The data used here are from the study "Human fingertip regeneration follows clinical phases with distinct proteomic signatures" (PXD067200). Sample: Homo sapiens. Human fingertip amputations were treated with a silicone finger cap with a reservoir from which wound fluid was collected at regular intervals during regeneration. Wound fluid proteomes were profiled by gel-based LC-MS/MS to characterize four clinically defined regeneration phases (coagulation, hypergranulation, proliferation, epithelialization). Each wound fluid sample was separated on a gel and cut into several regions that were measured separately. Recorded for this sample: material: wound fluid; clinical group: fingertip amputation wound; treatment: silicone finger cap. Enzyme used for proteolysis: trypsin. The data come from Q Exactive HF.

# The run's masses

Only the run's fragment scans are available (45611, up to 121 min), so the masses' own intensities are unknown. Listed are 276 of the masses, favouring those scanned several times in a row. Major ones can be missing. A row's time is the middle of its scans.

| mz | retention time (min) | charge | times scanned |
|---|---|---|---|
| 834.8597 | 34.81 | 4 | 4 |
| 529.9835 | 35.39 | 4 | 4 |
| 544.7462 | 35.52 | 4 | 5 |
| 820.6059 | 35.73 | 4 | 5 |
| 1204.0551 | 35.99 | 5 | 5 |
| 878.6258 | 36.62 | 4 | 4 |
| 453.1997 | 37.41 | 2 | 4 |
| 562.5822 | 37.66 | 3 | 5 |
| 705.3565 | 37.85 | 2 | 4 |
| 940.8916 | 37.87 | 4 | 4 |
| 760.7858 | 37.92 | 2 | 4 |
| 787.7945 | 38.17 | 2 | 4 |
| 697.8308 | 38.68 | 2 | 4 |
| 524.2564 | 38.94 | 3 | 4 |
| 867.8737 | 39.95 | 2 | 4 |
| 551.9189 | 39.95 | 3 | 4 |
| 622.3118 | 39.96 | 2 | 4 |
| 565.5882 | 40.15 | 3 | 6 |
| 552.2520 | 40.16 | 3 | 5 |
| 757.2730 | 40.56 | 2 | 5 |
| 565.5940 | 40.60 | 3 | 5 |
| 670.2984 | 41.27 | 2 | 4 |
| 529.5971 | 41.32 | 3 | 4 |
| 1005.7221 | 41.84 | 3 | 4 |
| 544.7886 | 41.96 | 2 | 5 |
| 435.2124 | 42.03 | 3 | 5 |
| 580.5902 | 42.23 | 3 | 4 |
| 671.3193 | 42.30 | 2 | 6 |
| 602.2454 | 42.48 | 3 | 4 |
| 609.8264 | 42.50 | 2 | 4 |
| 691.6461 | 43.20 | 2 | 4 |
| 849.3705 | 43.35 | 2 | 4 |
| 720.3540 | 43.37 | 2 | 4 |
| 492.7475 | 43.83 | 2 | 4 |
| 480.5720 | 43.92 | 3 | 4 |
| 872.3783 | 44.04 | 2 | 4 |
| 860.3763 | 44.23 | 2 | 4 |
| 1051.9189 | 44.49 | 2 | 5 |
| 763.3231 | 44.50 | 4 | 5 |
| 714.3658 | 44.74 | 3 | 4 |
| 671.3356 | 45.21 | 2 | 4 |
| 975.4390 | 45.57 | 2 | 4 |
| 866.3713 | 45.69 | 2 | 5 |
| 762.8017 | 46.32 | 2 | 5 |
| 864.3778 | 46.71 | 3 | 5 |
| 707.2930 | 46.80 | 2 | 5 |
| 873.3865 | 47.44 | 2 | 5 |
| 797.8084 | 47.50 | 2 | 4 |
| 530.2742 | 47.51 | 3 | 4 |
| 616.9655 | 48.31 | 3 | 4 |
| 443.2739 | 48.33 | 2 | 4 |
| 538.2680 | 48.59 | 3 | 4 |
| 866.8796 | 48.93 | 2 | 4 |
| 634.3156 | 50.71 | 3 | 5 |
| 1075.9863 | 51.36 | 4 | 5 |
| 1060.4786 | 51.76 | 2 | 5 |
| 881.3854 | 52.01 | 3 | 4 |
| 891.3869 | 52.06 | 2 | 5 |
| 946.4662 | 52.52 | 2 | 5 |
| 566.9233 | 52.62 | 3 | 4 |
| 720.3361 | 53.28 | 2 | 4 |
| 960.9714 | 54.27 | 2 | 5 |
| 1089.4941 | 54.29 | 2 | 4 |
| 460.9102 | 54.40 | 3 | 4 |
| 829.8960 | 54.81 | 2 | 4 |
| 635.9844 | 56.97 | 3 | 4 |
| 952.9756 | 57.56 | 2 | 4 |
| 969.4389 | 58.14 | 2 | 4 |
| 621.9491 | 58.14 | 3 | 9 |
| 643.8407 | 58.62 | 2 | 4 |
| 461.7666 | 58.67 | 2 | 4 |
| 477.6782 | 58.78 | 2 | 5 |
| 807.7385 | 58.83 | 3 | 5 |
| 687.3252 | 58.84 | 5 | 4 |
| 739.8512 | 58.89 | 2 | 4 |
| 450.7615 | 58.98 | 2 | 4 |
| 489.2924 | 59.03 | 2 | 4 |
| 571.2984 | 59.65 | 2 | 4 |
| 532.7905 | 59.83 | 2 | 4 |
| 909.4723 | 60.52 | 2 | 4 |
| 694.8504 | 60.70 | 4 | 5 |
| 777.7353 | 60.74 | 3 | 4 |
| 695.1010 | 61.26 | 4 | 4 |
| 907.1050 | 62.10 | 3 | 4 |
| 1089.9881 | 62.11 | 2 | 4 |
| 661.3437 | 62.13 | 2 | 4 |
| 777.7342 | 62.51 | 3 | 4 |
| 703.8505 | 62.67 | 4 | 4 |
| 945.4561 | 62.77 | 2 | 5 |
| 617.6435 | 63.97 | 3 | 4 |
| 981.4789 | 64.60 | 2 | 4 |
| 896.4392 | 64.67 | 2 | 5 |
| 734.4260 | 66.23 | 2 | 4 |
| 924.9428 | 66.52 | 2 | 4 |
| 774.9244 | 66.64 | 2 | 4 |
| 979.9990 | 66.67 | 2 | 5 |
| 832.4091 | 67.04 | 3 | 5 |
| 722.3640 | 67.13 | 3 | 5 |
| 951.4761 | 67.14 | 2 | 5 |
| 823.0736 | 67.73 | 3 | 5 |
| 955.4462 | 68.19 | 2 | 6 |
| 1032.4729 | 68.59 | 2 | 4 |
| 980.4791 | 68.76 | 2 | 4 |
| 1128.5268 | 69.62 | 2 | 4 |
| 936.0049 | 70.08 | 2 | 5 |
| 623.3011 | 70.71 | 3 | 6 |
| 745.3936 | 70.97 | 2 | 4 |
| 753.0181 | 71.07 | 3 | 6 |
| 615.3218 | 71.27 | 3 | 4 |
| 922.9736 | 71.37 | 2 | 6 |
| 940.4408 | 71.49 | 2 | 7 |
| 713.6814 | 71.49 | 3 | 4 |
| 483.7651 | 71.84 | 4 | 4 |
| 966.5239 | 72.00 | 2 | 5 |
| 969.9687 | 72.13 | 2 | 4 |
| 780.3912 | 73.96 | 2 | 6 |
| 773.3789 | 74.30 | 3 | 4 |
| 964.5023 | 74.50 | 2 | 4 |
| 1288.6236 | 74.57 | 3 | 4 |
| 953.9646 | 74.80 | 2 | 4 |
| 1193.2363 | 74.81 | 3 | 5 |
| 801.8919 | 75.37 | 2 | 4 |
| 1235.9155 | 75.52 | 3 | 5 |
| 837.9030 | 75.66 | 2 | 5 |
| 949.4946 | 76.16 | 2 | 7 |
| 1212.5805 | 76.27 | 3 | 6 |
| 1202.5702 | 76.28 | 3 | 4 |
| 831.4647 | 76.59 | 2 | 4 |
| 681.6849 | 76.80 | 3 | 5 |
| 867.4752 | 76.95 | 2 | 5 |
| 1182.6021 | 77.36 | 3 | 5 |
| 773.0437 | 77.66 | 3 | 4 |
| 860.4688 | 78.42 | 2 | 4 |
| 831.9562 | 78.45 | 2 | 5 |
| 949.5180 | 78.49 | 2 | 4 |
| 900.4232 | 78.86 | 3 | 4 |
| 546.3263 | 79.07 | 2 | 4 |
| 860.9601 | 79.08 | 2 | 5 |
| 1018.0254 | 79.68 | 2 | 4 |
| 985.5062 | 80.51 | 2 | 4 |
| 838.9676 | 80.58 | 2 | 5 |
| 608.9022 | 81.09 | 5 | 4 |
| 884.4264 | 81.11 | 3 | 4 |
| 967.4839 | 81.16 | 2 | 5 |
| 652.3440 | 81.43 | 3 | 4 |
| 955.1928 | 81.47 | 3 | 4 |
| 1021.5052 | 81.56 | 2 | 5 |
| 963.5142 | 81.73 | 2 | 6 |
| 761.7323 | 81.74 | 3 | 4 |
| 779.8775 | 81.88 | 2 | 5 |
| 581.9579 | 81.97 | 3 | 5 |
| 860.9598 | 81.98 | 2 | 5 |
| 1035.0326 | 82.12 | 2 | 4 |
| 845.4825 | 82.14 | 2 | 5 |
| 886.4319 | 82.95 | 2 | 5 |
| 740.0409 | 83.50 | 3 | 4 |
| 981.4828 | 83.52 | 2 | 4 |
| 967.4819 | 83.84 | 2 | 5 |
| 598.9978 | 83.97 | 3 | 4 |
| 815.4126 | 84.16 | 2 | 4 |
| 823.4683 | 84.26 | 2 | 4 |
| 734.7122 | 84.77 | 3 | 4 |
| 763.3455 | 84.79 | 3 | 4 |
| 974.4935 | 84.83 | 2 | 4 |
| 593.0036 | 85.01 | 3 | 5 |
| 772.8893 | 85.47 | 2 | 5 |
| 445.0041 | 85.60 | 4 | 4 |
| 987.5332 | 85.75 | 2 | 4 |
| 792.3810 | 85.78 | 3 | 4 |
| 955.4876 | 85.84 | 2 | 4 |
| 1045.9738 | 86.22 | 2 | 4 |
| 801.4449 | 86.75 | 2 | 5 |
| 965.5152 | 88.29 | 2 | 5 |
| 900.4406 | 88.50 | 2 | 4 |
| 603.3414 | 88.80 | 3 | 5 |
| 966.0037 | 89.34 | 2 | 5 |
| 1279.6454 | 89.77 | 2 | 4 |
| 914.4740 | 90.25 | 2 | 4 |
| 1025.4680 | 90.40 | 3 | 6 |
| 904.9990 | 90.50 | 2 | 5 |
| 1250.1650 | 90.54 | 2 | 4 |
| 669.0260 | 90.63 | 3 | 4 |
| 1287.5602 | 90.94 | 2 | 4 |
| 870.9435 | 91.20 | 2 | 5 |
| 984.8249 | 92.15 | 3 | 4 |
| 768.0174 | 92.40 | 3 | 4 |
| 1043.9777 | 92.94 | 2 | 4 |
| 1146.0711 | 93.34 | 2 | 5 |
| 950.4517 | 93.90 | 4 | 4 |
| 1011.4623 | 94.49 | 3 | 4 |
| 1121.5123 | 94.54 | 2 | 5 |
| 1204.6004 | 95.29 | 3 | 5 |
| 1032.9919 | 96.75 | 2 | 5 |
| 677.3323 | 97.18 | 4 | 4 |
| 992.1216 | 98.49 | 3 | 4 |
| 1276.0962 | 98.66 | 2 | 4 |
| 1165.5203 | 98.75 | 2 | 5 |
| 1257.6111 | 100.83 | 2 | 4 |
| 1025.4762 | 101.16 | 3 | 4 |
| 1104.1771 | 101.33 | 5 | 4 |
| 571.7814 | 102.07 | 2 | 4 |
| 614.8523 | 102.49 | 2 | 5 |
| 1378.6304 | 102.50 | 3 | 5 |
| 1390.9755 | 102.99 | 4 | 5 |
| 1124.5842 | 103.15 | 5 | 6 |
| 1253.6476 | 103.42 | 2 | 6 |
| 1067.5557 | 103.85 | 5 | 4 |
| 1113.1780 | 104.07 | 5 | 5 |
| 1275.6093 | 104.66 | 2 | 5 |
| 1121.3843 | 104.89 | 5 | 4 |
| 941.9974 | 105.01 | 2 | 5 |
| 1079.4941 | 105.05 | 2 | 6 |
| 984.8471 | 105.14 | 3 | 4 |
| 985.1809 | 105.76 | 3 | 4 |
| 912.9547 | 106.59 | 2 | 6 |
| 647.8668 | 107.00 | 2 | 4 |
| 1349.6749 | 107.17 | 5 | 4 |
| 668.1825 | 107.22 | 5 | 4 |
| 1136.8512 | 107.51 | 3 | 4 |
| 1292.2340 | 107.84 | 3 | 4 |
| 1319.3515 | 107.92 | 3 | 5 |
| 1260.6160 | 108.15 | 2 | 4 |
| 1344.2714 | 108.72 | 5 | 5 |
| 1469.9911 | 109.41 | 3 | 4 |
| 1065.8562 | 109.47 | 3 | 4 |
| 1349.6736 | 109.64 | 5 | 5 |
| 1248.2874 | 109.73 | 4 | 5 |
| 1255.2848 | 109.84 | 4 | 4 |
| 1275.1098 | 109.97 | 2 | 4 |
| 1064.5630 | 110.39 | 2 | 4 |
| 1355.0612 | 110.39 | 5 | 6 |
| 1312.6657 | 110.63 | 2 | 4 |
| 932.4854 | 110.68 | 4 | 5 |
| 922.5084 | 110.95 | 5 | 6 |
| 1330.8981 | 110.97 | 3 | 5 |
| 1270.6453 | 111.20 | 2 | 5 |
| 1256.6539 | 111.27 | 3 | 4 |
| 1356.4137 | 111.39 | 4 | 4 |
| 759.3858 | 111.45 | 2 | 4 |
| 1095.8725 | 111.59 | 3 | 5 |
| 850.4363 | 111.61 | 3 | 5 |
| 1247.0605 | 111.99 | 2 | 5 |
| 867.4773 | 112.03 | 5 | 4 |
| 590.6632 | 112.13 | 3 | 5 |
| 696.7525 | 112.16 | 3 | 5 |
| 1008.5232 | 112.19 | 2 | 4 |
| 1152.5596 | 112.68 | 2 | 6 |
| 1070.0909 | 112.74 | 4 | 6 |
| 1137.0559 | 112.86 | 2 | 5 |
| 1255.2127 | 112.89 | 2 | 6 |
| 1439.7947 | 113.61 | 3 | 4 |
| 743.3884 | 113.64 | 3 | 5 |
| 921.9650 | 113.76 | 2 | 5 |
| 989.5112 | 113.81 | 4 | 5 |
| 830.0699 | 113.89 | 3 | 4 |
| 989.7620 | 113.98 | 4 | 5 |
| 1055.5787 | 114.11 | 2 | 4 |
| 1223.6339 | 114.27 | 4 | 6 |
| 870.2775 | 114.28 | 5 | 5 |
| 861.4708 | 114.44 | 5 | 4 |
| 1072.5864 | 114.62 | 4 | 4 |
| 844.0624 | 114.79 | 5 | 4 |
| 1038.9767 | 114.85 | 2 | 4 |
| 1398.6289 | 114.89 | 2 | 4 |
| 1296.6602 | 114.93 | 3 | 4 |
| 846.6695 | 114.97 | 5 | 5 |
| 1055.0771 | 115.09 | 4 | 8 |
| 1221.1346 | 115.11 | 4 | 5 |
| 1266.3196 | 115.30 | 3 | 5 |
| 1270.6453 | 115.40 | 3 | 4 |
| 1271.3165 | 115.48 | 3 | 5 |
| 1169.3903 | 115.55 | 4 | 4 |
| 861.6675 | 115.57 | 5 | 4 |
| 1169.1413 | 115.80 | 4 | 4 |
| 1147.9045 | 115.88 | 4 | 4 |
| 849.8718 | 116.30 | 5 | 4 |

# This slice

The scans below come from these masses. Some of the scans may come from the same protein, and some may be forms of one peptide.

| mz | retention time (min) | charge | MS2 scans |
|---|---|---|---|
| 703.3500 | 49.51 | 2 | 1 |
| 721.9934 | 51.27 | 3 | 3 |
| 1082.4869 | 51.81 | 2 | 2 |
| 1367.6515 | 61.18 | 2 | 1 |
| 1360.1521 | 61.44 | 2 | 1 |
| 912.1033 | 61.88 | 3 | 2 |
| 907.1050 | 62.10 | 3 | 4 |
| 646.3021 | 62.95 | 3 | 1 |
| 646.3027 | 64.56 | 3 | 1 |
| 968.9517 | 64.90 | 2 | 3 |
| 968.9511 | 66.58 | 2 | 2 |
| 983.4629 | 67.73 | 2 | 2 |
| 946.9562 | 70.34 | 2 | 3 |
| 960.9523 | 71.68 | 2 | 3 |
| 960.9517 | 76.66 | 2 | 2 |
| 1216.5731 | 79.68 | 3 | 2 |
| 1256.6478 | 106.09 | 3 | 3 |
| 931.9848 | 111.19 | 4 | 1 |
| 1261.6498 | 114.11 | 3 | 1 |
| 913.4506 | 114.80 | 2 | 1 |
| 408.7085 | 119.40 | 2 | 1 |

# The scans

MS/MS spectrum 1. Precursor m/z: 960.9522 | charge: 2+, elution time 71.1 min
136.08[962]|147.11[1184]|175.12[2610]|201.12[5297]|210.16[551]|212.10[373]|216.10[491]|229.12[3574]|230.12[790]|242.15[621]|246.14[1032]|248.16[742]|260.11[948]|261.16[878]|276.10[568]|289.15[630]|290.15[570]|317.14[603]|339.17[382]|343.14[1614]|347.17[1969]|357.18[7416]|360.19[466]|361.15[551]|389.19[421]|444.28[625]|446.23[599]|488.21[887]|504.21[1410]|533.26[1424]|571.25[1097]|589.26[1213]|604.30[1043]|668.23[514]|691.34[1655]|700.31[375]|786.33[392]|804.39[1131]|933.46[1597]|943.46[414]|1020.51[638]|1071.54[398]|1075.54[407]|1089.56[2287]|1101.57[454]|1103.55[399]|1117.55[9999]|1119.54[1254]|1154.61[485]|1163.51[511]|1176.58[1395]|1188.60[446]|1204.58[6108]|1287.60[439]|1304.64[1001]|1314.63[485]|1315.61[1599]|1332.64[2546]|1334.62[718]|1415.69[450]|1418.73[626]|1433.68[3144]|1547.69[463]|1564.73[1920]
Annotated peaks:
175.12	y1 +R
290.15	y2 +D
347.17	y3 +G
446.23	y4 +V
533.26	y5 +S
604.30	y6 +A
691.34	y7 +S
933.46	y9 +T[+27.9949]L
1020.51	y10 +S
1117.55	y11 +P
1204.58	y12 +S
1332.64	y13 +Q
1433.68	y14 +T
1564.73	y15 +M
229.12	b2 +DI
357.18	b3 +Q
488.21	b4 +M
589.26	b5 +T
1314.63	y13-H2O
1315.61	y13-NH3
1415.69	y14-H2O
1547.69	y15-NH3
339.17	b3-H2O
571.25	b5-H2O
786.33	b7-H2O
201.12	a2
216.10	int(QS)
242.15	int(IQ)
260.11	int(QM)
317.14	int(TQS)
343.14	int(QMT-H2O)
361.15	int(QMT)
Candidate sequences:
1. DIQMTQSPST[+27.9949]LSASVGDR (confidence 80%)

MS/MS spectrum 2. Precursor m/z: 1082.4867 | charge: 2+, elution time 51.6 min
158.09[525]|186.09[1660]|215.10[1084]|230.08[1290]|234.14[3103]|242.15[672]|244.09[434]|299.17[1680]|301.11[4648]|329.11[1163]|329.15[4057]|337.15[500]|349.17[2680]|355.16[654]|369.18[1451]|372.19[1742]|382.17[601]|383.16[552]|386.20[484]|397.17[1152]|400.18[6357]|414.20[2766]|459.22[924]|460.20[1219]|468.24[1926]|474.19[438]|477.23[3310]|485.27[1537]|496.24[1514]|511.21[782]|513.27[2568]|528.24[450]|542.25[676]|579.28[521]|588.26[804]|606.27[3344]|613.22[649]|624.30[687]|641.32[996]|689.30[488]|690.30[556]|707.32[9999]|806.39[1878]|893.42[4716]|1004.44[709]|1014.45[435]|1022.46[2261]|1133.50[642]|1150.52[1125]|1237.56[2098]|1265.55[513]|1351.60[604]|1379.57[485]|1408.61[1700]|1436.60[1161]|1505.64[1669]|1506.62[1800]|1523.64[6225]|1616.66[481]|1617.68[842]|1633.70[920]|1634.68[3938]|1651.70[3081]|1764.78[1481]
Annotated peaks:
234.14	y2 +SK
349.17	y3 +D
477.23	y4 +Q
606.27	y5 +E
707.32	y6 +T
806.39	y7 +V
893.42	y8 +S
1022.46	y9 +E
1150.52	y10 +Q
1237.56	y11 +S
1351.60	y12 +N
1408.61	y13 +G
1523.64	y14 +S[+27.9949]
1651.70	y15 +Q
1764.78	y16 +L
215.10	b2 +VD
329.15	b3 +N
400.18	b4 +A
513.27	b5 +L
641.32	b6 +Q
1014.45	b10
459.22	y4-H2O
460.20	y4-NH3
588.26	y5-H2O
689.30	y6-H2O
690.30	y6-NH3
1133.50	y10-NH3
1505.64	y14-H2O
1506.62	y14-NH3
1633.70	y15-H2O
1634.68	y15-NH3
382.17	b4-H2O
383.16	b4-NH3
496.24	b5-NH3
624.30	b6-NH3
372.19	a4
485.27	a5
158.09	int(NA-CO)
186.09	int(NA)
230.08	int(DN)
242.15	int(LQ)
244.09	int(QS[+27.9949])
299.17	int(NAL)
301.11	int(DNA)
414.20	int(DNAL)
474.19	int(TEQD)
Candidate sequences:
1. VDNALQS[+27.9949]GNSQESVTEQDSK (confidence 90%)

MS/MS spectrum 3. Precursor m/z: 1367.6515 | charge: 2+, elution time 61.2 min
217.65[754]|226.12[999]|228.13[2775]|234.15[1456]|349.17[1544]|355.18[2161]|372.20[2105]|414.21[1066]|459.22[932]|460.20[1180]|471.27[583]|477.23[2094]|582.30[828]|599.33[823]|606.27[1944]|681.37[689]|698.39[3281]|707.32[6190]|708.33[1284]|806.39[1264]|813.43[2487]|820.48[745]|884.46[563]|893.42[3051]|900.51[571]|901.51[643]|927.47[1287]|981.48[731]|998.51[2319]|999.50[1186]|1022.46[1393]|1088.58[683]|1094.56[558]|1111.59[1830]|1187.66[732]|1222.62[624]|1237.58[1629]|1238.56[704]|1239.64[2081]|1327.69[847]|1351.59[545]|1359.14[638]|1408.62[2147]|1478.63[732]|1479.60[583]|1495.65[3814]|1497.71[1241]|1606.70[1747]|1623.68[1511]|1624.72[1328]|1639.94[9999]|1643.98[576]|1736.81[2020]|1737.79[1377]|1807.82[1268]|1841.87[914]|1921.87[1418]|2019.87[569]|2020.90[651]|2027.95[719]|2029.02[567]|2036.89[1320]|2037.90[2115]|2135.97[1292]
Against scan 2, this peptide measures about 570.33 Da heavier. Shared peaks include scan 2's y5, y6, y7, y8, y9, y11, y12 and y13.
Annotated peaks:
234.15	y2 +SK
349.17	y3 +D
477.23	y4 +Q
606.27	y5 +E
707.32	y6 +T
806.39	y7 +V
893.42	y8 +S
1022.46	y9 +E
1237.58	y11 +SQ
1351.59	y12 +N
1408.62	y13 +G
1495.65	y14 +S
1623.68	y15 +Q
1736.81	y16 +L
1807.82	y17 +A
1921.87	y18 +N
2036.89	y19 +D
2135.97	y20 +V
228.13	b2 +VQ
414.21	b3 +W
599.33	b4 +K[+57.0215]
698.39	b5 +V
813.43	b6 +D
927.47	b7 +N
998.51	b8 +A
1111.59	b9 +L
1239.64	b10 +Q
1841.87	b16
2027.95	b18 +SV
459.22	y4-H2O
460.20	y4-NH3
1478.63	y14-NH3
1606.70	y15-NH3
2019.87	y19-NH3
582.30	b4-NH3
681.37	b5-NH3
981.48	b8-NH3
1094.56	b9-NH3
1222.62	b10-NH3
1359.14	prec-NH3++
372.20	int(WK[+57.0215])
471.27	int(WK[+57.0215]V)
2037.90	y19 13C
Candidate sequences:
1. VQWK[+57.0215]VDNALQSGNSQESVTEQDSK (confidence 90%)

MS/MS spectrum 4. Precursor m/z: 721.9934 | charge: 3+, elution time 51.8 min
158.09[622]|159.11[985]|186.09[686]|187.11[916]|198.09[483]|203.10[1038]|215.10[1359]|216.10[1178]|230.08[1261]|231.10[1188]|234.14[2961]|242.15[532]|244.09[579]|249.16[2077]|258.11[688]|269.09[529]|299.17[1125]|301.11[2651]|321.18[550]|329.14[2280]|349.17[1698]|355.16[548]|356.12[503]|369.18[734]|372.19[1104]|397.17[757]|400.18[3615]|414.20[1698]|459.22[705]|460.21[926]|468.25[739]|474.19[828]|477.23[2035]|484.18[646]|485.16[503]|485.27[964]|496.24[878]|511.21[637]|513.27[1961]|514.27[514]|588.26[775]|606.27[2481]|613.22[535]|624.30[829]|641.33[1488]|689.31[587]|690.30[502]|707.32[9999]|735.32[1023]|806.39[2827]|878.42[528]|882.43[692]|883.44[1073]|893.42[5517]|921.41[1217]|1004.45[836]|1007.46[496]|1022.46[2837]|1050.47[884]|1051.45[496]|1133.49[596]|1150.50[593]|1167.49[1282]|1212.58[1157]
The same neutral mass as scan 2, at another charge and at about the same time. A modification may sit on another residue here, which would move the fragments between the two sites. Shared peaks include that scan's y2, y3, y4, y5, y6, y7, y8 and y9.
Annotated peaks:
234.14	y2 +SK
349.17	y3 +D
477.23	y4 +Q
606.27	y5 +E
707.32	y6 +T
806.39	y7 +V
893.42	y8 +S
1022.46	y9 +E
690.30	y12++ +NS[+27.9949]Q
215.10	b2 +VD
329.14	b3 +N
400.18	b4 +A
513.27	b5 +L
641.33	b6 +Q
459.22	y4-H2O
460.21	y4-NH3
588.26	y5-H2O
689.31	y6-H2O
1004.45	y9-H2O
1133.49	y10-NH3
496.24	b5-NH3
624.30	b6-NH3
187.11	a2
372.19	a4
485.27	a5
158.09	int(NA-CO)
186.09	int(NA)
198.09	int(QS-H2O)
203.10	int(TE-CO)
216.10	int(QS)
230.08	int(DN)
231.10	int(TE)
242.15	int(LQ)
244.09	int(S[+27.9949]Q)
258.11	int(QE)
299.17	int(NAL)
301.11	int(DNA)
414.20	int(DNAL)
474.19	int(TEQD)
Candidate sequences:
1. VDNALQSGNS[+27.9949]QESVTEQDSK (confidence 50%)
2. VDNALQS[+27.9949]GNSQESVTEQDSK (confidence 35%)

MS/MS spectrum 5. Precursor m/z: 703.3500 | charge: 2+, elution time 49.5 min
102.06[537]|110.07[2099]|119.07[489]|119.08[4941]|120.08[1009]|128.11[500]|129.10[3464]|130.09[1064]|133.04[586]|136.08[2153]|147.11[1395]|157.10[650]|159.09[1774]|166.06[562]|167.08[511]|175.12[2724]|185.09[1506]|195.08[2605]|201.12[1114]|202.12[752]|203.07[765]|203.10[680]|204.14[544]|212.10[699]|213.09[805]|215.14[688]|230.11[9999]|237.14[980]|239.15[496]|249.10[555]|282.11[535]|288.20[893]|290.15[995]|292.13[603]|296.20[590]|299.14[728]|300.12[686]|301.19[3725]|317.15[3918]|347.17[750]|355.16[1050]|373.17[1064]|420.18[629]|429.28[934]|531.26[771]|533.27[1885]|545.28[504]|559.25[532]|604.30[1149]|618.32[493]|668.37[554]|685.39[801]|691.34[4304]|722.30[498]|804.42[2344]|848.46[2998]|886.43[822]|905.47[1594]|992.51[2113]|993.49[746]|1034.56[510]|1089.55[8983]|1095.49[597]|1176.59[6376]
Annotated peaks:
175.12	y1 +R
290.15	y2 +D
347.17	y3 +G
533.27	y5 +SV
604.30	y6 +A
691.34	y7 +S
804.42	y8 +L
905.47	y9 +T
992.51	y10 +S
1089.55	y11 +P
545.28	y11++
1176.59	y12 +S
230.11	b2 +TQ
317.15	b3 +S
212.10	b2-H2O
213.09	b2-NH3
299.14	b3-H2O
300.12	b3-NH3
202.12	a2
129.10	int(VG-CO)
157.10	int(VG)
167.08	int(SP-H2O)
185.09	int(SP)
201.12	int(LS)
215.14	int(TL)
373.17	int(SPST)
Candidate sequences:
1. TQSPSTLSASVGDR (confidence 99%)

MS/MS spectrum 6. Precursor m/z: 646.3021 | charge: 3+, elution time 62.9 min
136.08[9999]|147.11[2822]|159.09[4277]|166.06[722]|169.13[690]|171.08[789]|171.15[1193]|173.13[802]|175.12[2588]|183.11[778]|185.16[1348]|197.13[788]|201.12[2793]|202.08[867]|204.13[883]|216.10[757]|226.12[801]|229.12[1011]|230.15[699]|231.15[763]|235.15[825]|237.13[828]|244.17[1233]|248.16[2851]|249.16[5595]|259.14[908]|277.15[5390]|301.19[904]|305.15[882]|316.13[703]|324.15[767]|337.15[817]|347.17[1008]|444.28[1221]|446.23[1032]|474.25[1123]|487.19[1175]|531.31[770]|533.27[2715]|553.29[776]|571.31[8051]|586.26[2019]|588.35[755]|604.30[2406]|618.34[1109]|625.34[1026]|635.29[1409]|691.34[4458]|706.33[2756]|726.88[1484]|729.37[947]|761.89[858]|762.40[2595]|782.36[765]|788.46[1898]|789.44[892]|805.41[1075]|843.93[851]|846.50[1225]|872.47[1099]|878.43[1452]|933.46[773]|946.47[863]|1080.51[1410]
Annotated peaks:
175.12	y1 +R
347.17	y3 +GD
446.23	y4 +V
533.27	y5 +S
604.30	y6 +A
691.34	y7 +S
933.46	y9 +T[+27.9949]L
229.12	b2 +DI
201.12	a2
Candidate sequences:
1. DIQM[+15.9949]TQSPST[+27.9949]LSASVGDR (confidence 20%)
2. DIQM[+15.9949]TQS[+27.9949]PSTLSASVGDR (confidence 5%)
3. DIQM[+15.9949]TQSPS[+27.9949]TLSASVGDR (confidence 5%)

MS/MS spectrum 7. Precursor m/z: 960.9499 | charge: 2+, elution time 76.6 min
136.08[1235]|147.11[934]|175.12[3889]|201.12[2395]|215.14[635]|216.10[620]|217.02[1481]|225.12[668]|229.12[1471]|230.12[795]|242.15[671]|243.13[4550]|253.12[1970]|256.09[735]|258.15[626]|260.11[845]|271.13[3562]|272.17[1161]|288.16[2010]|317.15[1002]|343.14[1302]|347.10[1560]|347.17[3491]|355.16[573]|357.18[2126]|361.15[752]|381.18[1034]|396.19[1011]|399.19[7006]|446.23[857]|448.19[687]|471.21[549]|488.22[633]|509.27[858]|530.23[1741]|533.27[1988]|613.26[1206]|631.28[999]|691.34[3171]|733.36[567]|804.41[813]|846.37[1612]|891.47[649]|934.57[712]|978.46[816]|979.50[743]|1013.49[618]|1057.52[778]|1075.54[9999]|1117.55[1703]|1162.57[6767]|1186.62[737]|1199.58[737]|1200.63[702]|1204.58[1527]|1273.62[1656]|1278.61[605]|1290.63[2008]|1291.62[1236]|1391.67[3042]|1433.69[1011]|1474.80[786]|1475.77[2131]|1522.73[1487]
Against scan 5, the neutral mass is about 515.20 Da heavier. Recurring here: that scan's y1, y3, y5, y7 and y8.
Annotated peaks:
175.12	y1 +R
347.17	y3 +GD
446.23	y4 +V
533.27	y5 +S
691.34	y7 +SA
804.41	y8 +L
1117.55	y11 +PS[+27.9949]T
1204.58	y12 +S
1433.69	y14 +TQ
229.12	b2 +DI
357.18	b3 +Q
488.22	b4 +M
201.12	a2
258.15	int(ASV)
317.15	int(TQS)
343.14	int(QMT-H2O)
361.15	int(QMT)
Candidate sequences:
1. DIQMTQSPS[+27.9949]TLSASVGDR (confidence 50%)
2. DIQMTQSPST[+27.9949]LSASVGDR (confidence 35%)

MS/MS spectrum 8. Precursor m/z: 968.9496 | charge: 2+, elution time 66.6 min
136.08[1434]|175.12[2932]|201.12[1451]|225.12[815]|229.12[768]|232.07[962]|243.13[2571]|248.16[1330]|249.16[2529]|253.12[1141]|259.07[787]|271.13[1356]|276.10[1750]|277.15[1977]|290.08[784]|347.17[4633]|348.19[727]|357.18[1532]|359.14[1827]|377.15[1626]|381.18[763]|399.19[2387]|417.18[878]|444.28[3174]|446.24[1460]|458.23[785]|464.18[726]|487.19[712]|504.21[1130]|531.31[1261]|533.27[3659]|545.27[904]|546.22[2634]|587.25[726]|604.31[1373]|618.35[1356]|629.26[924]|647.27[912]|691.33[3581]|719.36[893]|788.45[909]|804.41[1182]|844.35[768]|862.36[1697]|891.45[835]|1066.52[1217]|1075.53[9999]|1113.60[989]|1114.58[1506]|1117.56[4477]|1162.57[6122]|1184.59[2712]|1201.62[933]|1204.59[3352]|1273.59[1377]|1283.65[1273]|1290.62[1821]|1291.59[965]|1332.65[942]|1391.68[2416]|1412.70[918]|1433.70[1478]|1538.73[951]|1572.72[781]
Compared with scan 5, the neutral mass is about 531.20 Da heavier. Recurring here: that scan's y1, y3, y5, y6, y7 and y8.
Annotated peaks:
175.12	y1 +R
347.17	y3 +GD
446.24	y4 +V
533.27	y5 +S
604.31	y6 +A
691.33	y7 +S
804.41	y8 +L
1117.56	y11 +PS[+27.9949]T
1204.59	y12 +S
1332.65	y13 +Q
1433.70	y14 +T
229.12	b2 +DI
357.18	b3 +Q
504.21	b4 +M[+15.9949]
487.19	b4-NH3
587.25	b5-H2O
1572.72	b15-H2O
201.12	a2
359.14	int(QM[+15.9949]T-H2O)
377.15	int(QM[+15.9949]T)
464.18	int(M[+15.9949]TQS)
Candidate sequences:
1. DIQM[+15.9949]TQSPS[+27.9949]TLSASVGDR (confidence 50%)
2. DIQM[+15.9949]TQSPST[+27.9949]LSASVGDR (confidence 35%)

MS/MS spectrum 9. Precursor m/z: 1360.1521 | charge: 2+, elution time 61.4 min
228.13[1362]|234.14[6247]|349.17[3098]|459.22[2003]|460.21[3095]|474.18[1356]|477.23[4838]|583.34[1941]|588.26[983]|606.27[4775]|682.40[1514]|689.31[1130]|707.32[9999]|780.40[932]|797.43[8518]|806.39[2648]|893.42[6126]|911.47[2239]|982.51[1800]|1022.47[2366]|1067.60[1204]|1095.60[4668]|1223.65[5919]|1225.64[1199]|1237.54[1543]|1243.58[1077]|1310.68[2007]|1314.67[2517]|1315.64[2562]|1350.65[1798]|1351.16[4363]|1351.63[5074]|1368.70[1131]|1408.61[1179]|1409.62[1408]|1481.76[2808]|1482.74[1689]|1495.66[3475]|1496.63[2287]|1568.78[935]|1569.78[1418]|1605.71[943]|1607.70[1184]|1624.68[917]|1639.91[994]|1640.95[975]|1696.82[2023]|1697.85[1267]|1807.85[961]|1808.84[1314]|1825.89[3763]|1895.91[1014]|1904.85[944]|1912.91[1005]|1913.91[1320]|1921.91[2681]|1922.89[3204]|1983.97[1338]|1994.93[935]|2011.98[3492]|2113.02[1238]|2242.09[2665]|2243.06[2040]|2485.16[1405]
Annotated peaks: no assignments
Candidate sequences: none found

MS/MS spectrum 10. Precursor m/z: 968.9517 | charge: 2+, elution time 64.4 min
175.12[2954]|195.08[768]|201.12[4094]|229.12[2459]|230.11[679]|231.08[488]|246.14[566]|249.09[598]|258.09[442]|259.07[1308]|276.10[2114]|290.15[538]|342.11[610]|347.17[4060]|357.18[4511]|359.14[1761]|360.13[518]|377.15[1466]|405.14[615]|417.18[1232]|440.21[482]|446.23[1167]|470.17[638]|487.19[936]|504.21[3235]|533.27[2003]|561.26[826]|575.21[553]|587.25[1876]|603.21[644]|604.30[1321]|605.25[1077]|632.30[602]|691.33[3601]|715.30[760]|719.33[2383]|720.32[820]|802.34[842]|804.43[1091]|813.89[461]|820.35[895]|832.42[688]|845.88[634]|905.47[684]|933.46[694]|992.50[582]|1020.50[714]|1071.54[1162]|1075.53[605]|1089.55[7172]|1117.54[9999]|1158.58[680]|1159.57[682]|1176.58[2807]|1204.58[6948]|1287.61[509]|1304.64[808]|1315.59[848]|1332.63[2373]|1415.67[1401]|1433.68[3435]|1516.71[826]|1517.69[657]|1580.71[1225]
Annotated peaks:
175.12	y1 +R
290.15	y2 +D
347.17	y3 +G
446.23	y4 +V
533.27	y5 +S
604.30	y6 +A
691.33	y7 +S
804.43	y8 +L
905.47	y9 +T
1020.50	y10 +S[+27.9949]
1117.54	y11 +P
1204.58	y12 +S
1332.63	y13 +Q
1433.68	y14 +T
1580.71	y15 +M[+15.9949]
229.12	b2 +DI
357.18	b3 +Q
504.21	b4 +M[+15.9949]
820.35	b7 +TQS
1415.67	y14-H2O
1516.71	y15-CH4SO
845.88	y16-H2O++
440.21	b4-CH4SO
587.25	b5-H2O
715.30	b6-H2O
802.34	b7-H2O
201.12	a2
230.11	int(TQ)
231.08	int(M[+15.9949]T-H2O)
249.09	int(M[+15.9949]T)
276.10	int(QM[+15.9949])
359.14	int(QM[+15.9949]T-H2O)
377.15	int(QM[+15.9949]T)
Candidate sequences:
1. DIQM[+15.9949]TQSPS[+27.9949]TLSASVGDR (confidence 40%)
2. DIQM[+15.9949]TQSPST[+27.9949]LSASVGDR (confidence 25%)
3. DIQM[+15.9949]TQSPSTLS[+27.9949]ASVGDR (confidence 10%)
4. DIQM[+15.9949]TQSPSTLSAS[+27.9949]VGDR (confidence 5%)

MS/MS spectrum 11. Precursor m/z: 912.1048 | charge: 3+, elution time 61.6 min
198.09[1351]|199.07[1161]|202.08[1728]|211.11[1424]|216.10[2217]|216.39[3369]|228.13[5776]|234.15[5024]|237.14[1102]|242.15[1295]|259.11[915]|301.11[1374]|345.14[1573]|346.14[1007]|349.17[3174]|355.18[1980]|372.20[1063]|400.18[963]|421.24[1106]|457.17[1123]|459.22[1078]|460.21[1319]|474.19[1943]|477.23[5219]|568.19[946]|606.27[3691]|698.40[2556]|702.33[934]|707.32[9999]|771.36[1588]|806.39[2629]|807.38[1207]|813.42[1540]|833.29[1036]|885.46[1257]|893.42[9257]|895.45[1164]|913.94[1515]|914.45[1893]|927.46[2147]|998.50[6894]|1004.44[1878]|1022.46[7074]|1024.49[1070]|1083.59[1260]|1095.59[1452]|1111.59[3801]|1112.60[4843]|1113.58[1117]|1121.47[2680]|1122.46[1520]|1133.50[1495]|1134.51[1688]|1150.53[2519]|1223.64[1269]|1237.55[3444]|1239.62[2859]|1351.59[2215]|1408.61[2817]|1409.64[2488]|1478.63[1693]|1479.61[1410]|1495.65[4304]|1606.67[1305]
The same neutral mass as scan 3, at another charge and at about the same time. Recurring here: scan 3's y6, y7, y8, y9, y11, y12, y13 and y14.
Annotated peaks:
234.15	y2 +SK
349.17	y3 +D
477.23	y4 +Q
606.27	y5 +E
707.32	y6 +T
806.39	y7 +V
893.42	y8 +S
1022.46	y9 +E
1150.53	y10 +Q
1237.55	y11 +S
1351.59	y12 +N
1408.61	y13 +G
1495.65	y14 +S
228.13	b2 +VQ
698.40	b5 +WK[+57.0215]V
813.42	b6 +D
927.46	b7 +N
998.50	b8 +A
1111.59	b9 +L
459.22	y4-H2O
460.21	y4-NH3
1004.44	y9-H2O
1133.50	y10-NH3
1478.63	y14-NH3
1606.67	y15-NH3
211.11	b2-NH3
198.09	int(QS-H2O)
202.08	int(NS)
216.10	int(QS)
242.15	int(LQ)
301.11	int(DNA)
345.14	int(SQE)
346.14	int(SGNS)
1112.60	b9 13C
1134.51	y10-NH3 13C
Candidate sequences:
1. VQWK[+57.0215]VDNALQSGNSQESVTEQDSK (confidence 70%)

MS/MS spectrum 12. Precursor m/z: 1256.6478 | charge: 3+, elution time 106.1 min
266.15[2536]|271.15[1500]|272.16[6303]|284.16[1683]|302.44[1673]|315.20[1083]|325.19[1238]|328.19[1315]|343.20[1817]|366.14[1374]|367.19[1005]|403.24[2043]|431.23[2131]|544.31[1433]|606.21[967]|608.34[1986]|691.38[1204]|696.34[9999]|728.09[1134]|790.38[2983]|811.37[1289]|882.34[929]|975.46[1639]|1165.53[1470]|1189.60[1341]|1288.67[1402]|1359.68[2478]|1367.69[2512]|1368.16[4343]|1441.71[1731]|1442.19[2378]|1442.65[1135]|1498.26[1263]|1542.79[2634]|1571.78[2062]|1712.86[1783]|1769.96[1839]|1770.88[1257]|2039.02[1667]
Annotated peaks: no assignments
Candidate sequences: no confident match

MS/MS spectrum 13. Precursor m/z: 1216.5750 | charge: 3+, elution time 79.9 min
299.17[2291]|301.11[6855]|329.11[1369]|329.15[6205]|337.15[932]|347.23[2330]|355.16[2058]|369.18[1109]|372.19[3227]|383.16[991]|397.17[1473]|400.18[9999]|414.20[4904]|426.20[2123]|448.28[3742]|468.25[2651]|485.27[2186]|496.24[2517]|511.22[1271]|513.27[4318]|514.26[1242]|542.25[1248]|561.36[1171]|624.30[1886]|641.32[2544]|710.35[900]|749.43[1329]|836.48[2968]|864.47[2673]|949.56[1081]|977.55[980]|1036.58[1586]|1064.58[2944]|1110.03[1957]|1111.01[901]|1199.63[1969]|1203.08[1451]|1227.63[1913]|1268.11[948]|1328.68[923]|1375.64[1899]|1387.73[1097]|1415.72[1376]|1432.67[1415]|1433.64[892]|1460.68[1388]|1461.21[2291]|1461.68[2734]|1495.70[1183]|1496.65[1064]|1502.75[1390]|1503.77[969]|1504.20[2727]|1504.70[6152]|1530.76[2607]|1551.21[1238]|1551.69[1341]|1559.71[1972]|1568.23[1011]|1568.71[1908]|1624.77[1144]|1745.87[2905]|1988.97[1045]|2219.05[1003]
Annotated peaks:
347.23	y3 +LSK
448.28	y4 +T
561.36	y5 +L
749.43	y7 +ST
836.48	y8 +S
949.56	y9 +L
1064.58	y10 +S[+27.9949]
1227.63	y11 +Y
1328.68	y12 +T
1415.72	y13 +S
1530.76	y14 +D
1745.87	y16 +SK
1988.97	y18 +QD
2219.05	y20 +TE
1110.03	y20++
1203.08	y22++ +SV
1460.68	y27++
1504.20	y28++ +S
1568.23	y29++ +Q
1624.77	y30++ +L
329.15	b3 +VDN
400.18	b4 +A
513.27	b5 +L
641.32	b6 +Q
1495.70	y28-NH3++
1559.71	y29-NH3++
383.16	b4-NH3
496.24	b5-NH3
624.30	b6-NH3
710.35	b7-H2O
372.19	a4
485.27	a5
299.17	int(NAL)
301.11	int(DNA)
414.20	int(DNAL)
1504.70	y28++ 13C
Candidate sequences:
1. VDNALQSGNSQESVTEQDSKDSTYS[+27.9949]LSSTLTLSK (confidence 35%)
2. VDNALQSGNSQESVTEQDSKDSTYSLS[+27.9949]STLTLSK (confidence 35%)
3. VDNALQSGNSQESVTEQDSKDST[+27.9949]YSLSSTLTLSK (confidence 10%)

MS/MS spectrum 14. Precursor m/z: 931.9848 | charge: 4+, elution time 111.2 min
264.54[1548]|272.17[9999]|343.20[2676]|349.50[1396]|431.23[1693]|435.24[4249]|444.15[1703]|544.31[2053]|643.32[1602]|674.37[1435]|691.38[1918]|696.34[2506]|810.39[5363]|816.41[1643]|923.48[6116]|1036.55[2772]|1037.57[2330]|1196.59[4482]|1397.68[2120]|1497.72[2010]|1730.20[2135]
Annotated peaks:
272.17	y2 +PR
435.24	y3 +Y
696.34	y5 +NF
810.39	y6 +N
923.48	y7 +L
1036.55	y8 +L
1196.59	y9 +C[+57.0215]
343.20	b4
431.23	int(PSVF)
544.31	int(PSVFI)
691.38	int(PSVFIF)
Candidate sequences:
1. TVAAPSVFIFPPSDEQLKSGTASVVC[+57.0215]LLNNFYPR (confidence 60%)

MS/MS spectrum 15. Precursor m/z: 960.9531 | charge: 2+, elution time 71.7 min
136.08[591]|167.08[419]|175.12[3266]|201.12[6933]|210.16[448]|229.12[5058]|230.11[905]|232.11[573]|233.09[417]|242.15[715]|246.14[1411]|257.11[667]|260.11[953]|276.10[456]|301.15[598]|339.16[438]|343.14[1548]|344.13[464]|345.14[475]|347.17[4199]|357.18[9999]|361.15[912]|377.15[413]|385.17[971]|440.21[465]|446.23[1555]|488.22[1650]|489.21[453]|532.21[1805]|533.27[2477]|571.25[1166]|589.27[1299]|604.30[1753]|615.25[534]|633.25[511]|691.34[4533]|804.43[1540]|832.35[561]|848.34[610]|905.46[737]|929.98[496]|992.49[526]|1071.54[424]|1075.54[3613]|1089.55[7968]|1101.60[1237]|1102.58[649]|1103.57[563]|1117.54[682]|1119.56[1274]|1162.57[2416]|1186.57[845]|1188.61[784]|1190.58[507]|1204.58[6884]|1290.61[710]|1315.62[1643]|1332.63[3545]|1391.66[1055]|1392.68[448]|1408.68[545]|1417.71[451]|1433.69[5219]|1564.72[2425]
Relative to scan 5, the neutral mass is about 515.21 Da heavier. Shared peaks include that scan's y1, y3, y5, y6, y7, y8, y9 and y11. Moved by the same mass: that scan's b3 to 832.35 (b7 here).
Annotated peaks:
175.12	y1 +R
347.17	y3 +GD
446.23	y4 +V
533.27	y5 +S
604.30	y6 +A
691.34	y7 +S
804.43	y8 +L
905.46	y9 +T
1089.55	y11 +PS
1204.58	y12 +S[+27.9949]
1332.63	y13 +Q
1433.69	y14 +T
1564.72	y15 +M
229.12	b2 +DI
357.18	b3 +Q
488.22	b4 +M
589.27	b5 +T
832.35	b7 +QS[+27.9949]
1071.54	y11-H2O
1186.57	y12-H2O
1315.62	y13-NH3
339.16	b3-H2O
571.25	b5-H2O
201.12	a2
230.11	int(TQ)
232.11	int(QM-CO)
233.09	int(MT)
242.15	int(IQ)
260.11	int(QM)
343.14	int(QMT-H2O)
345.14	int(TQS[+27.9949])
361.15	int(QMT)
489.21	int(QMTQ)
Candidate sequences:
1. DIQMTQS[+27.9949]PSTLSASVGDR (confidence 90%)

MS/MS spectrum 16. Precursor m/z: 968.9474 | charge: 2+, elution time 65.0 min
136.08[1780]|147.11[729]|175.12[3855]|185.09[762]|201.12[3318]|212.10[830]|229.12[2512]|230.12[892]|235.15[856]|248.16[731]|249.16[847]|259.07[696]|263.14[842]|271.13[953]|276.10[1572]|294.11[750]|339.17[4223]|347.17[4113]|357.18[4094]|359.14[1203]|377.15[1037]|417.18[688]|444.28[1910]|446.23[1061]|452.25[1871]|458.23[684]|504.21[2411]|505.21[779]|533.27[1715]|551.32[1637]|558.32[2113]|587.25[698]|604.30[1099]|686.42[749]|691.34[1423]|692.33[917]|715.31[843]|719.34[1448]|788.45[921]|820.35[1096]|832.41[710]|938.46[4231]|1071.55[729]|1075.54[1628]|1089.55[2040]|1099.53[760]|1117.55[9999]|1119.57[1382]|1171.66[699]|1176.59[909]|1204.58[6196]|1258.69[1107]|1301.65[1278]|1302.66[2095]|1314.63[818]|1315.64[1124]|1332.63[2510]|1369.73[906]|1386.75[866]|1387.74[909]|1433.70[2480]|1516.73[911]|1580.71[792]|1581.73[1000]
Relative to scan 15, the neutral mass is about 15.99 Da heavier. The peaks in common include scan 15's y1, y3, y4, y5, y6, y12, y13 and y14. Moved by the same mass: scan 15's b4 to 504.21, y15 to 1580.71.
Annotated peaks:
175.12	y1 +R
347.17	y3 +GD
446.23	y4 +V
533.27	y5 +S
604.30	y6 +A
719.34	y7 +S[+27.9949]
832.41	y8 +L
1117.55	y11 +PST
1204.58	y12 +S
1332.63	y13 +Q
1433.70	y14 +T
1580.71	y15 +M[+15.9949]
229.12	b2 +DI
357.18	b3 +Q
504.21	b4 +M[+15.9949]
820.35	b7 +TQS
458.23	y9-H2O++
1099.53	y11-H2O
1314.63	y13-H2O
1315.64	y13-NH3
339.17	b3-H2O
587.25	b5-H2O
715.31	b6-H2O
201.12	a2
185.09	int(SP)
212.10	int(TQ-H2O)
230.12	int(TQ)
276.10	int(QM[+15.9949])
359.14	int(QM[+15.9949]T-H2O)
377.15	int(QM[+15.9949]T)
505.21	int(QM[+15.9949]TQ)
Candidate sequences:
1. DIQM[+15.9949]TQSPSTLS[+27.9949]ASVGDR (confidence 70%)
2. DIQM[+15.9949]TQSPS[+27.9949]TLSASVGDR (confidence 10%)
3. DIQM[+15.9949]TQSPST[+27.9949]LSASVGDR (confidence 5%)

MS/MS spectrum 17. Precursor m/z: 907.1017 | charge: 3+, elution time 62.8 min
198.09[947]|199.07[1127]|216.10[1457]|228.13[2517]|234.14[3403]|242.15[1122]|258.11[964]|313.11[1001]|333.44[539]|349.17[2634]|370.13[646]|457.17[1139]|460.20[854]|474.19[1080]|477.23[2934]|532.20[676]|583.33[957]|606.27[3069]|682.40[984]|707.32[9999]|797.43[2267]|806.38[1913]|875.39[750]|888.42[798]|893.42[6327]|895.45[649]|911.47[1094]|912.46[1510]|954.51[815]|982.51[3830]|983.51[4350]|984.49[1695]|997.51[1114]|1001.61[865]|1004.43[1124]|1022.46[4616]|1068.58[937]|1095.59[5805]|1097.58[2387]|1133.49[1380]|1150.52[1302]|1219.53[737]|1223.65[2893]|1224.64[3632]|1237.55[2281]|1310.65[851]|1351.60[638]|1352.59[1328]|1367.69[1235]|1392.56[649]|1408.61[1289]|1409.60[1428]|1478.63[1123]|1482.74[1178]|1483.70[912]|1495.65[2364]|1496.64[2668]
Against scan 3, this peptide measures about 15.01 Da lighter. The peaks in common include that scan's y6, y7, y8, y9, y11, y12, y13 and y14. Shifted by that mass: that scan's b7 to 912.46, b10 to 1224.64.
Annotated peaks:
234.14	y2 +SK
349.17	y3 +D
477.23	y4 +Q
606.27	y5 +E
707.32	y6 +T
806.38	y7 +V
893.42	y8 +S
1022.46	y9 +E
1150.52	y10 +Q
1237.55	y11 +S
1351.60	y12 +N
1408.61	y13 +G
1495.65	y14 +S
228.13	b2 +VQ
912.46	b7
1224.64	b10 +ALQ
1482.74	b13 +SGN
460.20	y4-NH3
1133.49	y10-NH3
1219.53	y11-H2O
1478.63	y14-NH3
198.09	int(QS-H2O)
216.10	int(QS)
242.15	int(LQ)
258.11	int(QE)
1409.60	y13 13C
1496.64	y14 13C
Candidate sequences:
1. VQWK[+42.0106]VDNALQSGNSQESVTEQDSK (confidence 80%)

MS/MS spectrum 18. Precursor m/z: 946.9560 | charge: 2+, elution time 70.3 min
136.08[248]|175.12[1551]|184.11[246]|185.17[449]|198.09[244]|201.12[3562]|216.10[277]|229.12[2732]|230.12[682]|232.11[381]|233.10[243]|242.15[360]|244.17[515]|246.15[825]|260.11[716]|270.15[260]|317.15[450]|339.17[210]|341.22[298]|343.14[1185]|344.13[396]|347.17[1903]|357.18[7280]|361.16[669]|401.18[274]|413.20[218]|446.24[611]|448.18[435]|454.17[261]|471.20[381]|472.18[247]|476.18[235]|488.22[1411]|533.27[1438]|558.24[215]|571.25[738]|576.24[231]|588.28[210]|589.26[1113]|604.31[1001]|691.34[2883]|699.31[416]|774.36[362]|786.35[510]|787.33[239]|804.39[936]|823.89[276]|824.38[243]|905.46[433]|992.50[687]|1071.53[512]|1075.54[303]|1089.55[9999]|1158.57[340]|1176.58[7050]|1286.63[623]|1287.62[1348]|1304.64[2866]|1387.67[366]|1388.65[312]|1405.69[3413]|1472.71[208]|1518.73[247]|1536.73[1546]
Against scan 15, the neutral mass is about 27.99 Da lighter. The peaks in common include that scan's y1, y3, y4, y5, y6, y7, y9 and y11. Moved by the same mass: that scan's y12 to 1176.58, y13 to 1304.64, y14 to 1405.69, y15 to 1536.73.
Annotated peaks:
175.12	y1 +R
347.17	y3 +GD
446.24	y4 +V
533.27	y5 +S
604.31	y6 +A
691.34	y7 +S
905.46	y9 +TL
992.50	y10 +S
1089.55	y11 +P
1176.58	y12 +S
1304.64	y13 +Q
1405.69	y14 +T
1536.73	y15 +M
229.12	b2 +DI
357.18	b3 +Q
488.22	b4 +M
589.26	b5 +T
1071.53	y11-H2O
1158.57	y12-H2O
1286.63	y13-H2O
1287.62	y13-NH3
1387.67	y14-H2O
1388.65	y14-NH3
1518.73	y15-H2O
823.89	y16-H2O++
824.38	y16-NH3++
339.17	b3-H2O
571.25	b5-H2O
699.31	b6-H2O
786.35	b7-H2O
787.33	b7-NH3
201.12	a2
198.09	int(QS-H2O)
216.10	int(QS)
230.12	int(TQ)
232.11	int(QM-CO)
233.10	int(MT)
242.15	int(IQ)
260.11	int(QM)
317.15	int(TQS)
343.14	int(QMT-H2O)
361.16	int(QMT)
448.18	int(MTQS)
Candidate sequences:
1. DIQMTQSPSTLSASVGDR (confidence 99%)

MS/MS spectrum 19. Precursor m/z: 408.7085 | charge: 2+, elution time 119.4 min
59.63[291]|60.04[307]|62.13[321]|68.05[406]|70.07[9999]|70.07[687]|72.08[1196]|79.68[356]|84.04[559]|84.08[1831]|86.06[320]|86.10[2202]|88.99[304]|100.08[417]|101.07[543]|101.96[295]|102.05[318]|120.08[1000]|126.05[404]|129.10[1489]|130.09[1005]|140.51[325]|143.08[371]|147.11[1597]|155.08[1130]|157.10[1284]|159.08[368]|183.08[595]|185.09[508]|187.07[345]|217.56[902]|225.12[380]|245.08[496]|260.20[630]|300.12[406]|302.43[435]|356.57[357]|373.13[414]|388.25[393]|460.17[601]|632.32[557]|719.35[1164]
Annotated peaks:
147.11	y1 +K
260.20	y2 +L
388.25	y3 +Q
632.32	y5 +DE
719.35	y6 +S
185.09	b2 +PS
300.12	b3 +D
129.10	y1-H2O
130.09	y1-NH3
157.10	a2
245.08	int(DE)
373.13	int(DEQ)
460.17	int(SDEQ)
60.04	S immonium
70.07	P immonium
84.04	E-H2O immonium
84.08	K-NH3 immonium
86.10	L/I immonium
101.07	Q immonium
102.05	E immonium
Candidate sequences:
1. PSDEQLK (confidence 99%)

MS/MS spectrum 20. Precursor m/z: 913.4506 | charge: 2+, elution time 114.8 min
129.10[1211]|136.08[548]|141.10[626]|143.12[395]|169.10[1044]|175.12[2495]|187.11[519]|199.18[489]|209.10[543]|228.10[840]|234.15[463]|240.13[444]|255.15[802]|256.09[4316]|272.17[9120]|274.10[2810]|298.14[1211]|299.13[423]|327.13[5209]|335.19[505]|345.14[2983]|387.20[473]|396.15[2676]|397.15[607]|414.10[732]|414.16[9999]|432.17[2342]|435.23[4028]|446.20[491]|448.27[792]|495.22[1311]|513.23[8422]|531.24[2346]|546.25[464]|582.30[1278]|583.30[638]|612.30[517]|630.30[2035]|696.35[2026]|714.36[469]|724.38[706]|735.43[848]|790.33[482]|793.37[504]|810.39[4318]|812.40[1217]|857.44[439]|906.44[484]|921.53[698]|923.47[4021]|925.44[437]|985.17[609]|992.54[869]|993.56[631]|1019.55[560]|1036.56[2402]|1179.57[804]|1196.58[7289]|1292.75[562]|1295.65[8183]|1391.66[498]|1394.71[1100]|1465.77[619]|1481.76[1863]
Annotated peaks:
175.12	y1 +R
272.17	y2 +P
435.23	y3 +Y
582.30	y4 +F
696.35	y5 +N
810.39	y6 +N
923.47	y7 +L
1036.56	y8 +L
1196.58	y9 +C[+57.0215]
1295.65	y10 +V
1394.71	y11 +V
1481.76	y12 +S
274.10	b3 +[+27.9949]-SGT
345.14	b4 +A
432.17	b5 +S
531.24	b6 +V
630.30	b7 +V
790.33	b8 +C[+57.0215]
1391.66	b13
255.15	y2-NH3
793.37	y6-NH3
906.44	y7-NH3
1179.57	y9-NH3
256.09	b3-H2O
327.13	b4-H2O
414.16	b5-H2O
513.23	b6-H2O
612.30	b7-H2O
169.10	int(SV-H2O)
187.11	int(SV)
387.20	int(C[+57.0215]LL)
446.20	int(SVVC[+57.0215])
136.08	Y immonium
Candidate sequences:
1. [+27.9949]-SGTASVVC[+57.0215]LLNNFYPR (confidence 45%)
2. SGT[+27.9949]ASVVC[+57.0215]LLNNFYPR (confidence 20%)
3. S[+27.9949]GTASVVC[+57.0215]LLNNFYPR (confidence 20%)

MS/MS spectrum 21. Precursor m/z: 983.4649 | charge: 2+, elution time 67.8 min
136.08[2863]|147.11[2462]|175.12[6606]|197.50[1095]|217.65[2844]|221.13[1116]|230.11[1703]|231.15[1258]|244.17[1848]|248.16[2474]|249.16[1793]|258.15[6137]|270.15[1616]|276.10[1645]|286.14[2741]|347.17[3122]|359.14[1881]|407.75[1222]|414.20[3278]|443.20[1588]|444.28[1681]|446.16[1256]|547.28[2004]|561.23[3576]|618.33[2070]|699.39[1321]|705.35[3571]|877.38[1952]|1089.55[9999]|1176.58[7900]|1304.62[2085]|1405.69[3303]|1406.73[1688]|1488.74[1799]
Annotated peaks:
175.12	y1 +R
347.17	y3 +GD
1089.55	y11
1176.58	y12 +S
1304.62	y13 +Q
1405.69	y14 +T
286.14	b2 +[+57.0215]-DI
414.20	b3 +Q
561.23	b4 +M[+15.9949]
877.38	b7 +TQS
258.15	a2
230.11	int(TQ)
Candidate sequences:
1. [+57.0215]-DIQM[+15.9949]TQSPSTLSASVGDR (confidence 25%)
2. D[+57.0215]IQM[+15.9949]TQSPSTLSASVGDR (confidence 15%)

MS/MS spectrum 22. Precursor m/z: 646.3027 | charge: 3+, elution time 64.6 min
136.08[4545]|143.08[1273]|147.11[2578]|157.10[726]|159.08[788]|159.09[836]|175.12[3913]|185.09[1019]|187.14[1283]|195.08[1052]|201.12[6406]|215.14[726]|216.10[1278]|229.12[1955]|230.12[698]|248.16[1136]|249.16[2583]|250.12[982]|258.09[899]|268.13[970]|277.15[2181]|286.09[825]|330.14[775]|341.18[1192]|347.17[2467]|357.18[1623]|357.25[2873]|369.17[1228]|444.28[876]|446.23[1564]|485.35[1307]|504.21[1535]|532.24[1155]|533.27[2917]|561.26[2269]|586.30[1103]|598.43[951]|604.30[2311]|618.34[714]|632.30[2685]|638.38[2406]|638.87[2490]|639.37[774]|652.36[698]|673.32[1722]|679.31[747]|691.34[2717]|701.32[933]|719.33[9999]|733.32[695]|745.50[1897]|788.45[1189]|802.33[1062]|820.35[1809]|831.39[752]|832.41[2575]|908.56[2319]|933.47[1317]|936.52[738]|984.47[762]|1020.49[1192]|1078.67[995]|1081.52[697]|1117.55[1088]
Compared with scan 15, this peptide measures about 15.99 Da heavier. The peaks in common include that scan's b2, b3, y1, y3, y4, y5 and y6. Moved by the same mass: that scan's b4 to 504.21.
Annotated peaks:
175.12	y1 +R
347.17	y3 +GD
446.23	y4 +V
533.27	y5 +S
604.30	y6 +A
719.33	y7 +S[+27.9949]
832.41	y8 +L
933.47	y9 +T
1020.49	y10 +S
1117.55	y11 +P
229.12	b2 +DI
357.18	b3 +Q
504.21	b4 +M[+15.9949]
733.32	b6 +TQ
820.35	b7 +S
330.14	y3-NH3
586.30	y6-H2O
701.32	y7-H2O
802.33	b7-H2O
201.12	a2
157.10	int(VG)
159.08	int(AS)
185.09	int(SP)
187.14	int(TL-CO)
215.14	int(TL)
216.10	int(QS)
230.12	int(TQ)
Candidate sequences:
1. DIQM[+15.9949]TQSPSTLS[+27.9949]ASVGDR (confidence 60%)
2. DIQM[+15.9949]TQSPSTLSAS[+27.9949]VGDR (confidence 30%)

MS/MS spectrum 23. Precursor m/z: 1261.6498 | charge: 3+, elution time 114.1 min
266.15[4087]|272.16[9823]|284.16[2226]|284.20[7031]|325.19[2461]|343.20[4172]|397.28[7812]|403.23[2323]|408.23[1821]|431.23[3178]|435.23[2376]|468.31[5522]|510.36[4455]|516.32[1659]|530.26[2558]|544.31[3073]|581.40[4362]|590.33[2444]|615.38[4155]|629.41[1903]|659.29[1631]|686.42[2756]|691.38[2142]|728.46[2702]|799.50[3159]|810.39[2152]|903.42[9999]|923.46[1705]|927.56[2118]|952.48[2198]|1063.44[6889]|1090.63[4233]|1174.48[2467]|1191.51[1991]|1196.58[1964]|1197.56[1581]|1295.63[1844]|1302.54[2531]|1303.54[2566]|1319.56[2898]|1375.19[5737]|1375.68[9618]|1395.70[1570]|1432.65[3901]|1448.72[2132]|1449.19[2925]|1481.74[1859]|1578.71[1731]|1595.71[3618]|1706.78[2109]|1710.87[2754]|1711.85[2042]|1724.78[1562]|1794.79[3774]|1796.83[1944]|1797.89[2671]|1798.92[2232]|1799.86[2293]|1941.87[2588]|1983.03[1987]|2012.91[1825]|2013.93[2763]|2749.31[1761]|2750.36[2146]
Annotated peaks:
435.23	y3 +YPR
810.39	y6 +NNF
923.46	y7 +L
1196.58	y9 +C[+57.0215]L
1295.63	y10 +V
1481.74	y12 +SV
1710.87	y15 +GTA
1797.89	y16 +S
2750.36	y24
1375.68	y24++
1449.19	y25++ +F
272.16	b3 +TVA
343.20	b4 +A
1711.85	y30-H2O++
325.19	b4-H2O
408.23	int(FIF)
431.23	int(PSVF)
544.31	int(PSVFI)
691.38	int(PSVFIF)
Candidate sequences:
1. TVAAPSVFIFPPSDEQLK[+58.0055]SGTASVVC[+57.0215]LLNNFYPR (confidence 35%)

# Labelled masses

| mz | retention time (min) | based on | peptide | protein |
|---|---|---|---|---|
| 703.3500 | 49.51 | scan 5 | TQSPSTLSASVGDR | Immunoglobulin kappa light chain (P0DOX7) (or a close relative) |
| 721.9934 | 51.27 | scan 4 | VDNALQSGNS[+27.9949]QESVTEQDSK (site uncertain) | Immunoglobulin kappa light chain (P0DOX7) (or a close relative) |
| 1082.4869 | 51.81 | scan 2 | VDNALQS[+27.9949]GNSQESVTEQDSK | Immunoglobulin kappa light chain (P0DOX7) (or a close relative) |
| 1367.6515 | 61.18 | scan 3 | VQWK[+57.0215]VDNALQSGNSQESVTEQDSK | Immunoglobulin kappa light chain (P0DOX7) (or a close relative) |
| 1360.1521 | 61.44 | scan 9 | unknown | - |
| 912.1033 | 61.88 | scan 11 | VQWK[+57.0215]VDNALQSGNSQESVTEQDSK (uncertain) | Immunoglobulin kappa light chain (P0DOX7) (or a close relative), if the peptide is right |
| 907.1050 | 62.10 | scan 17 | VQWK[+42.0106]VDNALQSGNSQESVTEQDSK (uncertain) | Immunoglobulin kappa light chain (P0DOX7) (or a close relative), if the peptide is right |
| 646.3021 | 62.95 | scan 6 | DIQM[+15.9949]TQSPST[+27.9949]LSASVGDR (only a guess) | Immunoglobulin kappa light chain (P0DOX7) (or a close relative), if the peptide is right |
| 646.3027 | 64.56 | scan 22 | DIQM[+15.9949]TQSPSTLS[+27.9949]ASVGDR (site uncertain) | Immunoglobulin kappa light chain (P0DOX7) (or a close relative) |
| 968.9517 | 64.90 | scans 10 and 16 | DIQM[+15.9949]TQSPSTLS[+27.9949]ASVGDR (site uncertain) | Immunoglobulin kappa light chain (P0DOX7) (or a close relative) |
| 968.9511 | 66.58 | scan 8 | DIQM[+15.9949]TQSPS[+27.9949]TLSASVGDR (site uncertain) | Immunoglobulin kappa light chain (P0DOX7) (or a close relative) |
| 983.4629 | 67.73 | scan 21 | [+57.0215]-DIQM[+15.9949]TQSPSTLSASVGDR (only a guess) | Immunoglobulin kappa light chain (P0DOX7) (or a close relative), if the peptide is right |
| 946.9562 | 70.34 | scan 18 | DIQMTQSPSTLSASVGDR | Immunoglobulin kappa light chain (P0DOX7) (or a close relative) |
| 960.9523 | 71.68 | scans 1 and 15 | DIQMTQS[+27.9949]PSTLSASVGDR | Immunoglobulin kappa light chain (P0DOX7) (or a close relative) |
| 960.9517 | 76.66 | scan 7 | DIQMTQSPS[+27.9949]TLSASVGDR (site uncertain) | Immunoglobulin kappa light chain (P0DOX7) (or a close relative) |
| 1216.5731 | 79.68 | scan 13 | VDNALQSGNSQESVTEQDSKDSTYS[+27.9949]LSSTLTLSK (only a guess) | Immunoglobulin kappa light chain (P0DOX7) (or a close relative), if the peptide is right |
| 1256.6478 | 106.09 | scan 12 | unknown | - |
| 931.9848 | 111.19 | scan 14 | TVAAPSVFIFPPSDEQLKSGTASVVC[+57.0215]LLNNFYPR (uncertain) | Immunoglobulin kappa light chain (P0DOX7) (or a close relative), if the peptide is right |
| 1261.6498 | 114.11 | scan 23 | TVAAPSVFIFPPSDEQLK[+58.0055]SGTASVVC[+57.0215]LLNNFYPR (only a guess) | Immunoglobulin kappa light chain (P0DOX7) (or a close relative), if the peptide is right |
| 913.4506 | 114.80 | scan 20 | [+27.9949]-SGTASVVC[+57.0215]LLNNFYPR (site uncertain) | Immunoglobulin kappa light chain (P0DOX7) (or a close relative) |
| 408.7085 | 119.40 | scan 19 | PSDEQLK | Immunoglobulin kappa light chain (P0DOX7) (or a close relative) |

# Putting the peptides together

- Scans 2, 3, 4, 5, 7, 8, 10, 15, 16, 18, 19, 20 and 22: 6 peptides of Immunoglobulin kappa light chain (P0DOX7). These scans cover residues 1-18, 120-142 and 146-169 of its 214 residues. Each could also come from a close relative. Scans 1, 6, 11, 13, 14, 17, 21 and 23 may belong here too.